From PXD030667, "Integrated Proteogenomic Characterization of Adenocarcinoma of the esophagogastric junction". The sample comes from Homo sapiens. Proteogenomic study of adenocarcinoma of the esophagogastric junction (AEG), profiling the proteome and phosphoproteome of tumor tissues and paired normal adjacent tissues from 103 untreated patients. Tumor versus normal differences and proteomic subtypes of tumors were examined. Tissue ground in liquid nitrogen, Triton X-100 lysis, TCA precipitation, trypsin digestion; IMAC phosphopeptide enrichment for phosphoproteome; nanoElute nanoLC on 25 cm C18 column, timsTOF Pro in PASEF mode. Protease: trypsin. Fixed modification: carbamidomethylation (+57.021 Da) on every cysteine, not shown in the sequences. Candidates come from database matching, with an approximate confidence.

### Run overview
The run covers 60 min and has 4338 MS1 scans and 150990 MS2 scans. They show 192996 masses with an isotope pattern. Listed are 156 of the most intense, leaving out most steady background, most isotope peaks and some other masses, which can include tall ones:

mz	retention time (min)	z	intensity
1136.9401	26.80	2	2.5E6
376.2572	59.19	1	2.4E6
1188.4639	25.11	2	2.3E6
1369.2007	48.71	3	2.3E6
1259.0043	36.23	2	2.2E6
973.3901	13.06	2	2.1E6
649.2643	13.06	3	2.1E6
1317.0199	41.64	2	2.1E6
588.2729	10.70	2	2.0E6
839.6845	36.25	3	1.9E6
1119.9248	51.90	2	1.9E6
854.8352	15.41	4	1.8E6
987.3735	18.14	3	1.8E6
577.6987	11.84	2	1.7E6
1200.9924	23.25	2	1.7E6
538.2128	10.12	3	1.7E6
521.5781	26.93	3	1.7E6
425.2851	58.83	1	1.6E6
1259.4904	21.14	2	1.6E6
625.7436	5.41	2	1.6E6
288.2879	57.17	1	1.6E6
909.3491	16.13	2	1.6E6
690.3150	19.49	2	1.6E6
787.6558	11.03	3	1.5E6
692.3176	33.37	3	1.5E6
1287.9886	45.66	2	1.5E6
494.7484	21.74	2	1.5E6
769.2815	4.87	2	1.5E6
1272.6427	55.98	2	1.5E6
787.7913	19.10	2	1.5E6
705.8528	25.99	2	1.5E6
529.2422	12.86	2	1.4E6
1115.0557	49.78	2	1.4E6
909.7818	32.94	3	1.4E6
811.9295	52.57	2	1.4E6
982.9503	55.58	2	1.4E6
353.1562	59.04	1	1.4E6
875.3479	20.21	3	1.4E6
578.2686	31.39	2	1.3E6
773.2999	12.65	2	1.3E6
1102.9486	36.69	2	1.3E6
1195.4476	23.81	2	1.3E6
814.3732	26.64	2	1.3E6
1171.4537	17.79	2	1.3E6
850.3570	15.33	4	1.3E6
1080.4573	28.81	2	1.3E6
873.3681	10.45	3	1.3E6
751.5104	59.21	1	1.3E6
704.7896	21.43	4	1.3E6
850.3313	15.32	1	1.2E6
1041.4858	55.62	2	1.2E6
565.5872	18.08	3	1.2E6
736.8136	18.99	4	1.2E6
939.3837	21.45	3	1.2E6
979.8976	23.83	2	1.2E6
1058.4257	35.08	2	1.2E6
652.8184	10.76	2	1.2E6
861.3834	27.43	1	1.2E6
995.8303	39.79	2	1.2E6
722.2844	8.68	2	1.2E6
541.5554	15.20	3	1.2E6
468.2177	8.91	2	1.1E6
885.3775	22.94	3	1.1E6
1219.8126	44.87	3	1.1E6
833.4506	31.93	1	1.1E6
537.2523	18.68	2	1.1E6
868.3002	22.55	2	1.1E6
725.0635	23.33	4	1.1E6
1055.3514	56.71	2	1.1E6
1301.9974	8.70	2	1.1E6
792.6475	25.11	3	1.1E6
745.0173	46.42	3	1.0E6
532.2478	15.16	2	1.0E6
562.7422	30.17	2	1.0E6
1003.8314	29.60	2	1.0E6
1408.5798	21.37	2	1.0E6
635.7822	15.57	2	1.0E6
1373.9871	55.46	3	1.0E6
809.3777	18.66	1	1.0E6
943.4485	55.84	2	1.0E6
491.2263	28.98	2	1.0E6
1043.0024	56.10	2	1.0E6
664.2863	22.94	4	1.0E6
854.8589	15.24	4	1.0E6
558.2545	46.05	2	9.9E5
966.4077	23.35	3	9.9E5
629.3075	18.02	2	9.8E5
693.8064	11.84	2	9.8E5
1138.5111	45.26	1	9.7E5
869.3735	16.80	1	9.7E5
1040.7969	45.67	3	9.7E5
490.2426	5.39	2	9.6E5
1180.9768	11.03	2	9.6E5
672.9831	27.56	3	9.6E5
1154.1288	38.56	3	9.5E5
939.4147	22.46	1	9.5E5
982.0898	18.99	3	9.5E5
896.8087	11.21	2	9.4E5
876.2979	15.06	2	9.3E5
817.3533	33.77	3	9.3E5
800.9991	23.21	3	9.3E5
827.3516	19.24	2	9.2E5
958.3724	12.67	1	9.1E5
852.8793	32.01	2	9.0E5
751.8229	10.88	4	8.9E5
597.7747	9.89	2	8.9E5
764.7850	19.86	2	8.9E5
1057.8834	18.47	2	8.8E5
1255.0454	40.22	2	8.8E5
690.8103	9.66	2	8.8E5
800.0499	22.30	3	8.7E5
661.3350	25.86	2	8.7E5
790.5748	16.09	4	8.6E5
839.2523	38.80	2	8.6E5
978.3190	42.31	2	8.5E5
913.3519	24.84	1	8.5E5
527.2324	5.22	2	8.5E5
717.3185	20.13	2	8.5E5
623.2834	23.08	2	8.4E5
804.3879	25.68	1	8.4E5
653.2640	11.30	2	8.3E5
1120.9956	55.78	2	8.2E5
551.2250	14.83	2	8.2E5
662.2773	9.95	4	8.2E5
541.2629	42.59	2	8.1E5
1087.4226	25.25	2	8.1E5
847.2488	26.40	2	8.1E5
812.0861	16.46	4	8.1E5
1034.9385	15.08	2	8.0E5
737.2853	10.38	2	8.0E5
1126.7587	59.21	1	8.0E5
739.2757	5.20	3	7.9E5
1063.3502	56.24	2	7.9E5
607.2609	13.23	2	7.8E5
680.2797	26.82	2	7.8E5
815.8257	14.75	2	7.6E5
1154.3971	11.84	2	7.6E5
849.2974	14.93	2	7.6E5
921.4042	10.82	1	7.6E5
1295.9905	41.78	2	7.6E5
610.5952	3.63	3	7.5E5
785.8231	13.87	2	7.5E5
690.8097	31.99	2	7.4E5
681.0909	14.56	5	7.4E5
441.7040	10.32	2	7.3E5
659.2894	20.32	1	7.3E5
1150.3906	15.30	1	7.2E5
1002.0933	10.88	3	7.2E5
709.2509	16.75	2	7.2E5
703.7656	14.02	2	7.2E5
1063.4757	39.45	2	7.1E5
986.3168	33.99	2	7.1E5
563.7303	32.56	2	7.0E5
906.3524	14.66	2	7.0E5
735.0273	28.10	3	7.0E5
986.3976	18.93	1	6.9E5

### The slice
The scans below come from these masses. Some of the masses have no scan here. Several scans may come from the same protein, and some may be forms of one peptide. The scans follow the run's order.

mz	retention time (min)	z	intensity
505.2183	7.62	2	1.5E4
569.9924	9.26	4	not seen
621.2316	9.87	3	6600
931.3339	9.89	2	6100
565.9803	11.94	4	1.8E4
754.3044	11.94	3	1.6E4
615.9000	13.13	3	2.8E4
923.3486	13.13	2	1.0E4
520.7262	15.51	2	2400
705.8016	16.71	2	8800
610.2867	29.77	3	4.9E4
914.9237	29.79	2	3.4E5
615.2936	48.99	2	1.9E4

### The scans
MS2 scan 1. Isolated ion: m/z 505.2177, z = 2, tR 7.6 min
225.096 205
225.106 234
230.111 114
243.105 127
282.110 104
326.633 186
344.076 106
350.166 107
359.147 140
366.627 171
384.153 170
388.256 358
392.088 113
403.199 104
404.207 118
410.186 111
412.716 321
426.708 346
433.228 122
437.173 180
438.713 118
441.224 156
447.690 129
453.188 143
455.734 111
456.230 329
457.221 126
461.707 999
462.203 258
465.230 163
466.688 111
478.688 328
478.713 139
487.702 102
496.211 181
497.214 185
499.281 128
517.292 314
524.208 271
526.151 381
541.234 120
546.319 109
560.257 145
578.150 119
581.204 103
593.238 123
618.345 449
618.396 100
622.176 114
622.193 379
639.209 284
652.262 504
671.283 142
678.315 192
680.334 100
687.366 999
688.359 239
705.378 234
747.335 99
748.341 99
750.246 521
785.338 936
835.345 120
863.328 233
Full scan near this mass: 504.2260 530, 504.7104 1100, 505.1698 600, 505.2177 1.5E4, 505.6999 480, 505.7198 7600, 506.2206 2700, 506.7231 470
Assignment: SHS[Phospho]TEQLK
Estimated confidence: firm, 98%
Peak identities: 225.10 (b2), 326.63 (b6-98(2+)), 366.63 (b6-18(2+)), 388.26 (y3), 412.72 (y7-98(2+)), 453.19 (y7-17(2+)), 456.23 (p-98(2+)), 461.71 (y7(2+)), 496.21 (p-18(2+)), 499.28 (y4-18), 517.29 (y4), 524.21 (b5-98), 526.15 (int. S[Phospho]TEQ), 618.35 (y5), 622.19 (b5), 652.26 (b6-98), 687.37 (y6-98), 750.25 (b6), 785.34 (y6), 863.33 (b7)

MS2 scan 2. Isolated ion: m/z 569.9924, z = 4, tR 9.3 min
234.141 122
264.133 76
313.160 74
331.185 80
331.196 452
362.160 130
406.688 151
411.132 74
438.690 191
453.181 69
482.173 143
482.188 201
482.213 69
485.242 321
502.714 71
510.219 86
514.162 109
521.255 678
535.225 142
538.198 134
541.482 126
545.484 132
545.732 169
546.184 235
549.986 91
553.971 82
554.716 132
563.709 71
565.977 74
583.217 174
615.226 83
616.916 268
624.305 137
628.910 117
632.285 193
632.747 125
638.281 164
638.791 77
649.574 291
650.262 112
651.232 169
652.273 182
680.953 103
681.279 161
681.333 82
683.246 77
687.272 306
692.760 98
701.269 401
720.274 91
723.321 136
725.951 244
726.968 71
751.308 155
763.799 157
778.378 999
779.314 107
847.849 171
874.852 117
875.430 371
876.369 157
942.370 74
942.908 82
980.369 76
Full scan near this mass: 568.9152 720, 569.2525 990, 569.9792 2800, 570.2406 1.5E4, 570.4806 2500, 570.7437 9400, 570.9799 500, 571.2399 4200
Assignment: TASRS[Phospho]PASCHEHPM[Oxidation]ADDPSK
Estimated confidence: tentative, 60%
Could also be: TAS[Phospho]RSPASCHEHPM[Oxidation]ADDPSK (speculative, 25%)
Peak identities (first sequence): 234.14 (y2), 331.20 (y3), 406.69 (y8-64(2+)), 438.69 (y8(2+)), 482.17 (int. ASRS[Phospho]), 485.24 (b5-98), 545.48 (p-98(4+)), 545.73 (p-98(4+) M+1), 546.18 (int. PM[Oxidation]ADD), 583.22 (b5), 632.29 (y6), 632.75 (b11(2+)), 649.57 (b17(3+)), 652.27 (b12-98(2+)), 692.76 (b12-17(2+)), 701.27 (b12(2+)), 720.27 (y12(2+)), 725.95 (y19(3+)), 751.31 (b7), 763.80 (y13(2+)), 779.31 (y7), 847.85 (y15(2+)), 876.37 (y8), 980.37 (b9-18)

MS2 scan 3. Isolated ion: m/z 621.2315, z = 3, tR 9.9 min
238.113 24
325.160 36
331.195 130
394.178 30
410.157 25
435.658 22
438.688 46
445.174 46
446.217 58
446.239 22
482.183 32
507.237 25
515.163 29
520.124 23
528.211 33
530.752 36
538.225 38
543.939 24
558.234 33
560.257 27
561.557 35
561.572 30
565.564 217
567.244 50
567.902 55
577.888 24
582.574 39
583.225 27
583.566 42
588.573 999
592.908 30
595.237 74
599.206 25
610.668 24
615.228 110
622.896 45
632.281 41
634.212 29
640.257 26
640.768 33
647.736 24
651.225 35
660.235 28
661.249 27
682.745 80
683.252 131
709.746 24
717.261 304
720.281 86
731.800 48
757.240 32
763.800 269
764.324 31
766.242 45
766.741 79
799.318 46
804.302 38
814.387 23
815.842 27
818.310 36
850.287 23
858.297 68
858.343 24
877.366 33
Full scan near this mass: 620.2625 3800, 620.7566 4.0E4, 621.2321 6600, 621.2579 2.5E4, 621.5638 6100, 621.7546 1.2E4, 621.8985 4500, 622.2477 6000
Assignment: S[Phospho]PASCHEHPM[Oxidation]ADDPSK
Estimated confidence: firm, 99%
Peak identities: 238.11 (b3-98), 331.20 (y3), 438.69 (y8(2+)), 446.22 (y4), 565.56 (y15(3+)), 588.57 (p-98(3+)), 615.23 (p-18(3+)), 632.28 (y6), 640.26 (y11(2+)), 651.23 (b11(2+)), 717.26 (b13-98(2+)), 720.28 (y12(2+)), 731.80 (y13-64(2+)), 757.24 (b13-18(2+)), 763.80 (y13(2+)), 766.24 (b13(2+)), 766.74 (b13(2+) M+1), 799.32 (y14(2+)), 858.30 (b15(2+)), 858.34 (y8-18)

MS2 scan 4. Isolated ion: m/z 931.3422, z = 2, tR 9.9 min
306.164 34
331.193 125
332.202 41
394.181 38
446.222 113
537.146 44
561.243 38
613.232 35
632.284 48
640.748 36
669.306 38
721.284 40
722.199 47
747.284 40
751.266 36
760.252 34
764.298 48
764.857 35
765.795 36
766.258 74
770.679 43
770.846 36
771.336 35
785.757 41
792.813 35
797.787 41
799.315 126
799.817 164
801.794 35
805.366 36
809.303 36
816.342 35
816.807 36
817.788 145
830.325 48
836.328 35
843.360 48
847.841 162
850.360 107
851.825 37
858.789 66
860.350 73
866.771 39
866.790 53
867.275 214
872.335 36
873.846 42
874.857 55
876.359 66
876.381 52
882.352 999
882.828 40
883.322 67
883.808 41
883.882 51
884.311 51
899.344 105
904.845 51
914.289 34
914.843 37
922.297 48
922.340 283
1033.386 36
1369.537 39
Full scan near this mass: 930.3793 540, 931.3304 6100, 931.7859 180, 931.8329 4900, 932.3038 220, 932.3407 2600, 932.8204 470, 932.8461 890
Same neutral mass as scan 3, at another charge and at about the same time. Shared peaks include scan 3's b13(2+), y3, y4, y6 and y14(2+).
Assignment: S[Phospho]PASCHEHPM[Oxidation]ADDPSK
Estimated confidence: firm, 99%
Peak identities: 331.19 (y3), 446.22 (y4), 561.24 (y5), 632.28 (y6), 751.27 (b7-98), 765.80 (b14-98(2+)), 766.26 (b13(2+)), 799.32 (y14(2+)), 799.82 (y14(2+) M+1), 809.30 (b15-98(2+)), 847.84 (y15(2+)), 876.38 (y8), 882.35 (p-98(2+)), 899.34 (p-64(2+)), 922.34 (p-18(2+))

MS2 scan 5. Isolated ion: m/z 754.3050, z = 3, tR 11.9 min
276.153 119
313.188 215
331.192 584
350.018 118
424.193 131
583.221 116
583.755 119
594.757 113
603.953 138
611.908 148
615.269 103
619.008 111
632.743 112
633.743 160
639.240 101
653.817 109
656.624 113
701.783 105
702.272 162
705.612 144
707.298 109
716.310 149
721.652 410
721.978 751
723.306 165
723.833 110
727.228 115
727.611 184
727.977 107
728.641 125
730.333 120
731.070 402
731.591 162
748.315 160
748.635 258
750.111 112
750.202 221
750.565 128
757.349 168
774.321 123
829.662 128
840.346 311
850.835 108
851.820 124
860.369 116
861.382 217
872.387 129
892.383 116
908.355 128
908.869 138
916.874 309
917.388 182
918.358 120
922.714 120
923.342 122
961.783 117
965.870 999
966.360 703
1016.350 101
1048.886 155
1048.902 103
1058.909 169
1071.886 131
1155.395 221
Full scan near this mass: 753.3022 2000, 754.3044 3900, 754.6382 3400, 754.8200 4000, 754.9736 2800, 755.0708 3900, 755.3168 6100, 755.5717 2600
Compared with scan 3, this peptide measures about 399.22 Da heavier. The peaks in common include that scan's y3. Shifted by that mass, divided by the ion's charge: that scan's b11(2+) to 850.84 (b15(2+) here), b13(2+) to 965.87 (b17(2+) here).
Assignment: TASRS[Phospho]PASCHEHPMADDPSK
Estimated confidence: tentative, 60%
Could also be: TAS[Phospho]RSPASCHEHPMADDPSK (speculative, 20%); T[Phospho]ASRSPASCHEHPMADDPSK (speculative, 10%)
Peak identities (first sequence): 313.19 (y3-18), 331.19 (y3), 583.22 (b5), 583.76 (b11-98(2+)), 615.27 (y6-17), 632.74 (b11(2+)), 721.65 (p-98(3+)), 748.32 (p-18(3+)), 748.64 (p-17(3+)), 850.84 (b15(2+)), 860.37 (y8), 908.36 (b16(2+)), 916.87 (b17-98(2+)), 923.34 (y16(2+)), 965.87 (b17(2+)), 1048.90 (b19-18(2+))

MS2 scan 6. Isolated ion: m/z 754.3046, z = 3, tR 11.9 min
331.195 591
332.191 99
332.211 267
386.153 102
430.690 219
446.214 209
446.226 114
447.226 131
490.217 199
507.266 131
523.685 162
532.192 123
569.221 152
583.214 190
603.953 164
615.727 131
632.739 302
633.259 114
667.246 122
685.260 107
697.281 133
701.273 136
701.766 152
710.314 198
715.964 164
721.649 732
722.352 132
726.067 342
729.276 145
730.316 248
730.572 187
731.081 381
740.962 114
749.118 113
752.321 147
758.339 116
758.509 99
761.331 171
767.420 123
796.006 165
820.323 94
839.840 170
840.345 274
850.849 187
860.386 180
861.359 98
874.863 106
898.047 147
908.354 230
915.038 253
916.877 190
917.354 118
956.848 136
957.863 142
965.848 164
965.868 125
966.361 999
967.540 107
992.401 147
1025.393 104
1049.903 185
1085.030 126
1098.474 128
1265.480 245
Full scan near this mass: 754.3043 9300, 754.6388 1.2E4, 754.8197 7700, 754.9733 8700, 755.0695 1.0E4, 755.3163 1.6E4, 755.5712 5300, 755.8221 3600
Relative to scan 3, the neutral mass is about 399.22 Da heavier. The peaks in common include scan 3's y3 and y4. Moved by the same mass, divided by the ion's charge: that scan's b11(2+) to 850.85 (b15(2+) here), b13(2+) to 965.87 (b17(2+) here).
Assignment: TASRS[Phospho]PASCHEHPMADDPSK
Estimated confidence: tentative, 55%
Could also be: TAS[Phospho]RSPASCHEHPMADDPSK (speculative, 20%); T[Phospho]ASRSPASCHEHPMADDPSK (speculative, 5%); TASRSPAS[Phospho]CHEHPMADDPSK (speculative, 5%)
Peak identities (first sequence): 331.20 (y3), 430.69 (y8(2+)), 446.23 (y4), 490.22 (y9-18(2+)), 583.21 (b5), 632.74 (b11(2+)), 701.27 (b12(2+)), 721.65 (p-98(3+)), 820.32 (b8-18), 839.84 (y15(2+)), 840.35 (y15(2+) M+1), 850.85 (b15(2+)), 860.39 (y8), 908.35 (b16(2+)), 916.88 (b17-98(2+)), 956.85 (b17-18(2+)), 965.87 (b17(2+)), 992.40 (y17-18(2+))

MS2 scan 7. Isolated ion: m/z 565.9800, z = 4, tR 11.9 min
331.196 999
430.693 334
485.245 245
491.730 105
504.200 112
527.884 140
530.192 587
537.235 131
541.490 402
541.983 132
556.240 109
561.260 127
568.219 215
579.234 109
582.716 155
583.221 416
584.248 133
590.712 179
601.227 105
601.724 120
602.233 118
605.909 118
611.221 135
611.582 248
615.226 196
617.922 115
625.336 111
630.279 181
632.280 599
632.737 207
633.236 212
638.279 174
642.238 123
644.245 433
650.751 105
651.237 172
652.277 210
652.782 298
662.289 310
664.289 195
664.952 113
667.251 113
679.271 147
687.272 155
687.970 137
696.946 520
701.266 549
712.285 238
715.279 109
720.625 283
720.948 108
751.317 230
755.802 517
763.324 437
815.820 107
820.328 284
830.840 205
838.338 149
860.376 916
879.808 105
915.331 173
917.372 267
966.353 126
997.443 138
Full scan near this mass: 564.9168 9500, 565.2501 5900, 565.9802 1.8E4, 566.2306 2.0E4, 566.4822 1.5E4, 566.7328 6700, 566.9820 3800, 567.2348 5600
Assignment: TASRS[Phospho]PASCHEHPMADDPSK
Estimated confidence: fair, 65%
Could also be: TAS[Phospho]RSPASCHEHPMADDPSK (speculative, 30%)
Peak identities (first sequence): 331.20 (y3), 430.69 (y8(2+)), 485.25 (b5-98), 504.20 (y13(3+)), 527.88 (y14(3+)), 530.19 (int. PMADD), 541.49 (p-98(4+)), 561.26 (y5), 568.22 (b10(2+)), 583.22 (b5), 605.91 (b16(3+)), 632.28 (y6), 632.74 (b11(2+)), 633.24 (b11(2+) M+1), 644.25 (b17(3+)), 652.28 (b12-98(2+)), 652.78 (b12-98(2+) M+1), 696.95 (y18(3+)), 701.27 (b12(2+)), 712.29 (y12(2+)), 720.63 (y19(3+)), 751.32 (b7), 755.80 (y13(2+)), 763.32 (y7), 820.33 (b8-18), 830.84 (y15-18(2+)), 838.34 (b8), 860.38 (y8), 997.44 (y9)

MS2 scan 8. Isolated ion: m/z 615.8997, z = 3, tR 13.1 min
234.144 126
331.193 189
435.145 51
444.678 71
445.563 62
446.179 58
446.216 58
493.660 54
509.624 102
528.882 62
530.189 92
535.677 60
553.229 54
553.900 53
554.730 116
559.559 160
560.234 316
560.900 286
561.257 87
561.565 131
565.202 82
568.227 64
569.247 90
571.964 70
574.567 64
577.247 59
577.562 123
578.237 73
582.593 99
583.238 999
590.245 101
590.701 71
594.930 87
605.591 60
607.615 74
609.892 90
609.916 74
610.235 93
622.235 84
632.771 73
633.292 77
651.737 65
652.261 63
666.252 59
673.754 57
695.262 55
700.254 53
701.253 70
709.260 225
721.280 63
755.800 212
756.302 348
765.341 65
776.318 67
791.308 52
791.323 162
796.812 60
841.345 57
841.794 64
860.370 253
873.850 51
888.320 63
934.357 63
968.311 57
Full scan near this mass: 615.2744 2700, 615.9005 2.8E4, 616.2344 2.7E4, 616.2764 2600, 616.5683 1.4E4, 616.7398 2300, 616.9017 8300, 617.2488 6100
Relative to scan 4, this peptide measures about 15.99 Da lighter. Recurring here: that scan's y3 and y4. Shifted by that mass, divided by the ion's charge: scan 4's y8 to 860.37, y14(2+) to 791.32.
Assignment: S[Phospho]PASCHEHPMADDPSK
Estimated confidence: firm, 99%
Peak identities: 234.14 (y2), 331.19 (y3), 444.68 (b8-98(2+)), 446.22 (y4), 493.66 (b8(2+)), 530.19 (int. PMADD), 554.73 (y10-18(2+)), 560.23 (y15(3+)), 561.26 (y5), 583.24 (p-98(3+)), 609.89 (p-18(3+)), 610.24 (p-17(3+)), 622.24 (b6-98), 651.74 (b12-98(2+)), 709.26 (b13-98(2+)), 755.80 (y13(2+)), 756.30 (y13(2+) M+1), 791.32 (y14(2+)), 860.37 (y8), 888.32 (b8-98), 968.31 (b8-18)

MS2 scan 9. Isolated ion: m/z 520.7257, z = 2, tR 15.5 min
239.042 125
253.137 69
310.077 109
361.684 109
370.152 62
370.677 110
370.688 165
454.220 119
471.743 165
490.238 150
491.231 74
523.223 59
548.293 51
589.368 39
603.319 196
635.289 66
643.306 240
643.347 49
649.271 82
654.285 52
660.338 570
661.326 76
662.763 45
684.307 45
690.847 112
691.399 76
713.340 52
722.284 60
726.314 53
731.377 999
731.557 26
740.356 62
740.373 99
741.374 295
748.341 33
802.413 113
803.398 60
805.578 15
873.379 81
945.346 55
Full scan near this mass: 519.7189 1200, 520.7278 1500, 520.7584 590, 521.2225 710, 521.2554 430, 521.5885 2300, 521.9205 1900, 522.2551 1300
Assignment: S[Phospho]AAAGLGGGGSR
Estimated confidence: firm, 99%
Peak identities: 239.04 (b2), 310.08 (b3), 471.74 (p-98(2+)), 490.24 (y6), 603.32 (y7), 660.34 (y8), 722.28 (b9), 731.38 (y9), 802.41 (y10)

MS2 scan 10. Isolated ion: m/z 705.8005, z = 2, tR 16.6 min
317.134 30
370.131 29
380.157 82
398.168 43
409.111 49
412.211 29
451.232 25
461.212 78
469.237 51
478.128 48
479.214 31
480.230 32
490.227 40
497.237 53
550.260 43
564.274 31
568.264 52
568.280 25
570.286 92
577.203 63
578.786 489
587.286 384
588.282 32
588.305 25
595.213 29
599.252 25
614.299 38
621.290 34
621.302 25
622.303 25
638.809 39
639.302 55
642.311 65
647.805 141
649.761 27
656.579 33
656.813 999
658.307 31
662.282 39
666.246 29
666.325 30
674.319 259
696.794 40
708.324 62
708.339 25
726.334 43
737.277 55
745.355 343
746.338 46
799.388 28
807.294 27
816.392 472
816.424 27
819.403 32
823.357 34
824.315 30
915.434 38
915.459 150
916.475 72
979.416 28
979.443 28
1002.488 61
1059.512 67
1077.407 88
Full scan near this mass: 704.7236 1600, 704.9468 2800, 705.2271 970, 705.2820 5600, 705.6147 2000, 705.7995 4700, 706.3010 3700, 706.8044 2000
Assignment: SS[Phospho]PGSVAASPSGGGGR
Estimated confidence: fair, 75%
Could also be: S[Phospho]SPGSVAASPSGGGGR (speculative, 25%)
Peak identities (first sequence): 398.17 (b5-98), 409.11 (b4), 478.13 (b5-18), 497.24 (b6-98), 568.26 (b7-98), 577.20 (b6-18), 578.79 (y14(2+)), 587.29 (y7), 595.21 (b6), 639.30 (b8-98), 656.81 (p-98(2+)), 662.28 (y15(2+)), 666.25 (b7), 674.32 (y8), 696.79 (p-18(2+)), 726.33 (b9-98), 737.28 (b8), 745.36 (y9), 816.39 (y10), 824.32 (b9), 915.46 (y11), 1002.49 (y12), 1059.51 (y13)

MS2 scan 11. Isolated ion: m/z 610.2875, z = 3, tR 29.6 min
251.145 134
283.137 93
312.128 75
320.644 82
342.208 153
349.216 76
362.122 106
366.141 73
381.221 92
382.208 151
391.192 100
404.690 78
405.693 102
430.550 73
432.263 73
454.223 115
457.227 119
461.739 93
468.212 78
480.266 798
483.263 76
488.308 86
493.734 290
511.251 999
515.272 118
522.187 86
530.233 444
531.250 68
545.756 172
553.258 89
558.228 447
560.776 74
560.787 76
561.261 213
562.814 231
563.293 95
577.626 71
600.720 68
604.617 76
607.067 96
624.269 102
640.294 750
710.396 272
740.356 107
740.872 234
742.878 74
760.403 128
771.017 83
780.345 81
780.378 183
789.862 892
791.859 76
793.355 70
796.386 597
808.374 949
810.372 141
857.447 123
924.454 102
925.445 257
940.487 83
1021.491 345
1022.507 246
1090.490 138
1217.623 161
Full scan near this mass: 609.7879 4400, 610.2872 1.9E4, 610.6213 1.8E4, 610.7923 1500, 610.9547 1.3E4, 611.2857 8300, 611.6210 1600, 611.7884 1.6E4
Assignment: LHPPS[Phospho]PVPQGVCPAHR
Estimated confidence: firm, 99%
Peak identities: 251.15 (b2), 283.14 (int. PQG), 382.21 (int. VPQG), 404.69 (b7(2+)), 480.27 (y4), 511.25 (y9(2+)), 545.76 (b10(2+)), 558.23 (int. PPS[Phospho]PV), 560.79 (y10(2+)), 577.63 (p-98(3+)), 604.62 (p-17(3+)), 640.29 (y5), 710.40 (b7-98), 740.87 (y14-98(2+)), 780.38 (a7), 789.86 (y14(2+)), 796.39 (y7), 808.37 (b7), 924.45 (y8), 1021.49 (y9), 1090.49 (b10), 1217.62 (y11)

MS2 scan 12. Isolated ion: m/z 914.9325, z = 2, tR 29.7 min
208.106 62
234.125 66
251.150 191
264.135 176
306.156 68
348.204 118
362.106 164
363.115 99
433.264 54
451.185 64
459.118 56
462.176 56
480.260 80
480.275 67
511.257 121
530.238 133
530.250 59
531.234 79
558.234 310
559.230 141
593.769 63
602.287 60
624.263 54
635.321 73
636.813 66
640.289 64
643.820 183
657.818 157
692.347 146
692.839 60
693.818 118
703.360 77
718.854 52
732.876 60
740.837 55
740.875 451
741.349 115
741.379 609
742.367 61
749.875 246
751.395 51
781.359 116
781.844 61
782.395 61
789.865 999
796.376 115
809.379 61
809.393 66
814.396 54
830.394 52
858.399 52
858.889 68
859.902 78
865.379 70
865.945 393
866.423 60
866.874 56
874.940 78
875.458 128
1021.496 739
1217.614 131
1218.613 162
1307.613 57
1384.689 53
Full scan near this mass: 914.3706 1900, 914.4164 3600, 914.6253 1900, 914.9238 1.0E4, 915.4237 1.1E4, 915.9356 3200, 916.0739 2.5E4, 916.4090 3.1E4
The same neutral mass as scan 11, at another charge and at about the same time. Recurring here: that scan's b2, y4, y5, y7, y9, y9(2+), y11 and y14(2+).
Assignment: LHPPS[Phospho]PVPQGVCPAHR
Estimated confidence: firm, 99%
Peak identities: 251.15 (b2), 306.16 (int. PAH), 348.20 (b3), 480.28 (y4), 511.26 (y9(2+)), 558.23 (int. PPS[Phospho]PV), 640.29 (y5), 643.82 (y12-98(2+)), 692.35 (y13-98(2+)), 740.88 (y14-98(2+)), 741.35 (y13(2+)), 741.38 (y14-98(2+) M+1), 781.36 (y14-17(2+)), 789.87 (y14(2+)), 796.38 (y7), 809.39 (y15-98(2+)), 858.40 (y15(2+)), 865.95 (p-98(2+)), 1021.50 (y9), 1217.61 (y11), 1218.61 (y11 M+1)

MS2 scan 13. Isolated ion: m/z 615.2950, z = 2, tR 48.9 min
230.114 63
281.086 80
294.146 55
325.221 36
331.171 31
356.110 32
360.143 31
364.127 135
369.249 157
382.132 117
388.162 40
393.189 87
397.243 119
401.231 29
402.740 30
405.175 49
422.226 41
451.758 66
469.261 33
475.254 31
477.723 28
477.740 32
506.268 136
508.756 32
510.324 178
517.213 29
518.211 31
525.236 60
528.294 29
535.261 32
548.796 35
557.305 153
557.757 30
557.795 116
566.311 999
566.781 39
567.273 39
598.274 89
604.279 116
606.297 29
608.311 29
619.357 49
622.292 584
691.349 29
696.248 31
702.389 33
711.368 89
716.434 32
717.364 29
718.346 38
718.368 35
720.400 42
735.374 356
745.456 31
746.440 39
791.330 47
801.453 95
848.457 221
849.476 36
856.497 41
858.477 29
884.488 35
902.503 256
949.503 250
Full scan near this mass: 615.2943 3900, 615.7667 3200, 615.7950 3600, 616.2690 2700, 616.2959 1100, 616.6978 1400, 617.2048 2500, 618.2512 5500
Assignment: S[Phospho]LTLLPHGTPN
Estimated confidence: firm, 99%
Peak identities: 230.11 (y2), 281.09 (b2), 364.13 (b3-18), 382.13 (b3), 393.19 (int. PHGT), 397.24 (b4-98), 401.23 (b8-98(2+)), 451.76 (b9-98(2+)), 475.25 (y9(2+)), 510.32 (b5-98), 525.24 (y5), 566.31 (p-98(2+)), 604.28 (y6-18), 606.30 (p-18(2+)), 608.31 (b5), 622.29 (y6), 717.36 (y7-18), 718.35 (y7-17), 735.37 (y7), 801.45 (b8-98), 848.46 (y8), 902.50 (b9-98), 949.50 (y9)

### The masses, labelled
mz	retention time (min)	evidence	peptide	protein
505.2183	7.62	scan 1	SHS[Phospho]TEQLK	OSBPL10
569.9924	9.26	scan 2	TASRS[Phospho]PASCHEHPM[Oxidation]ADDPSK (site uncertain)	OSBPL10
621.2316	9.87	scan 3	S[Phospho]PASCHEHPM[Oxidation]ADDPSK	OSBPL10
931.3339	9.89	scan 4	S[Phospho]PASCHEHPM[Oxidation]ADDPSK	OSBPL10
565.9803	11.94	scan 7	TASRS[Phospho]PASCHEHPMADDPSK (site uncertain)	OSBPL10
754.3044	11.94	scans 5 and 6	TASRS[Phospho]PASCHEHPMADDPSK (site uncertain)	OSBPL10
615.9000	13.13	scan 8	S[Phospho]PASCHEHPMADDPSK	OSBPL10
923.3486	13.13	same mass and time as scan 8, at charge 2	S[Phospho]PASCHEHPMADDPSK	OSBPL10
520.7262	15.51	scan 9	S[Phospho]AAAGLGGGGSR	OSBPL10
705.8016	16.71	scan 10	SS[Phospho]PGSVAASPSGGGGR (site uncertain)	OSBPL10
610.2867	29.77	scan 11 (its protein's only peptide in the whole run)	LHPPS[Phospho]PVPQGVCPAHR	TRIM11 (rests on one peptide)
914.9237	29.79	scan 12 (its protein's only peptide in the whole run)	LHPPS[Phospho]PVPQGVCPAHR	TRIM11 (rests on one peptide)
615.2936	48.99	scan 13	S[Phospho]LTLLPHGTPN	OSBPL10

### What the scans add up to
- Scans 1, 2, 3, 4, 5, 6, 7, 8, 9, 10 and 13: 6 peptides of Oxysterol-binding protein-related protein 10 (OSBPL10, Q9BXB5). These scans cover residues 44-71, 188-198, 324-331 and 503-522 of its 764 residues.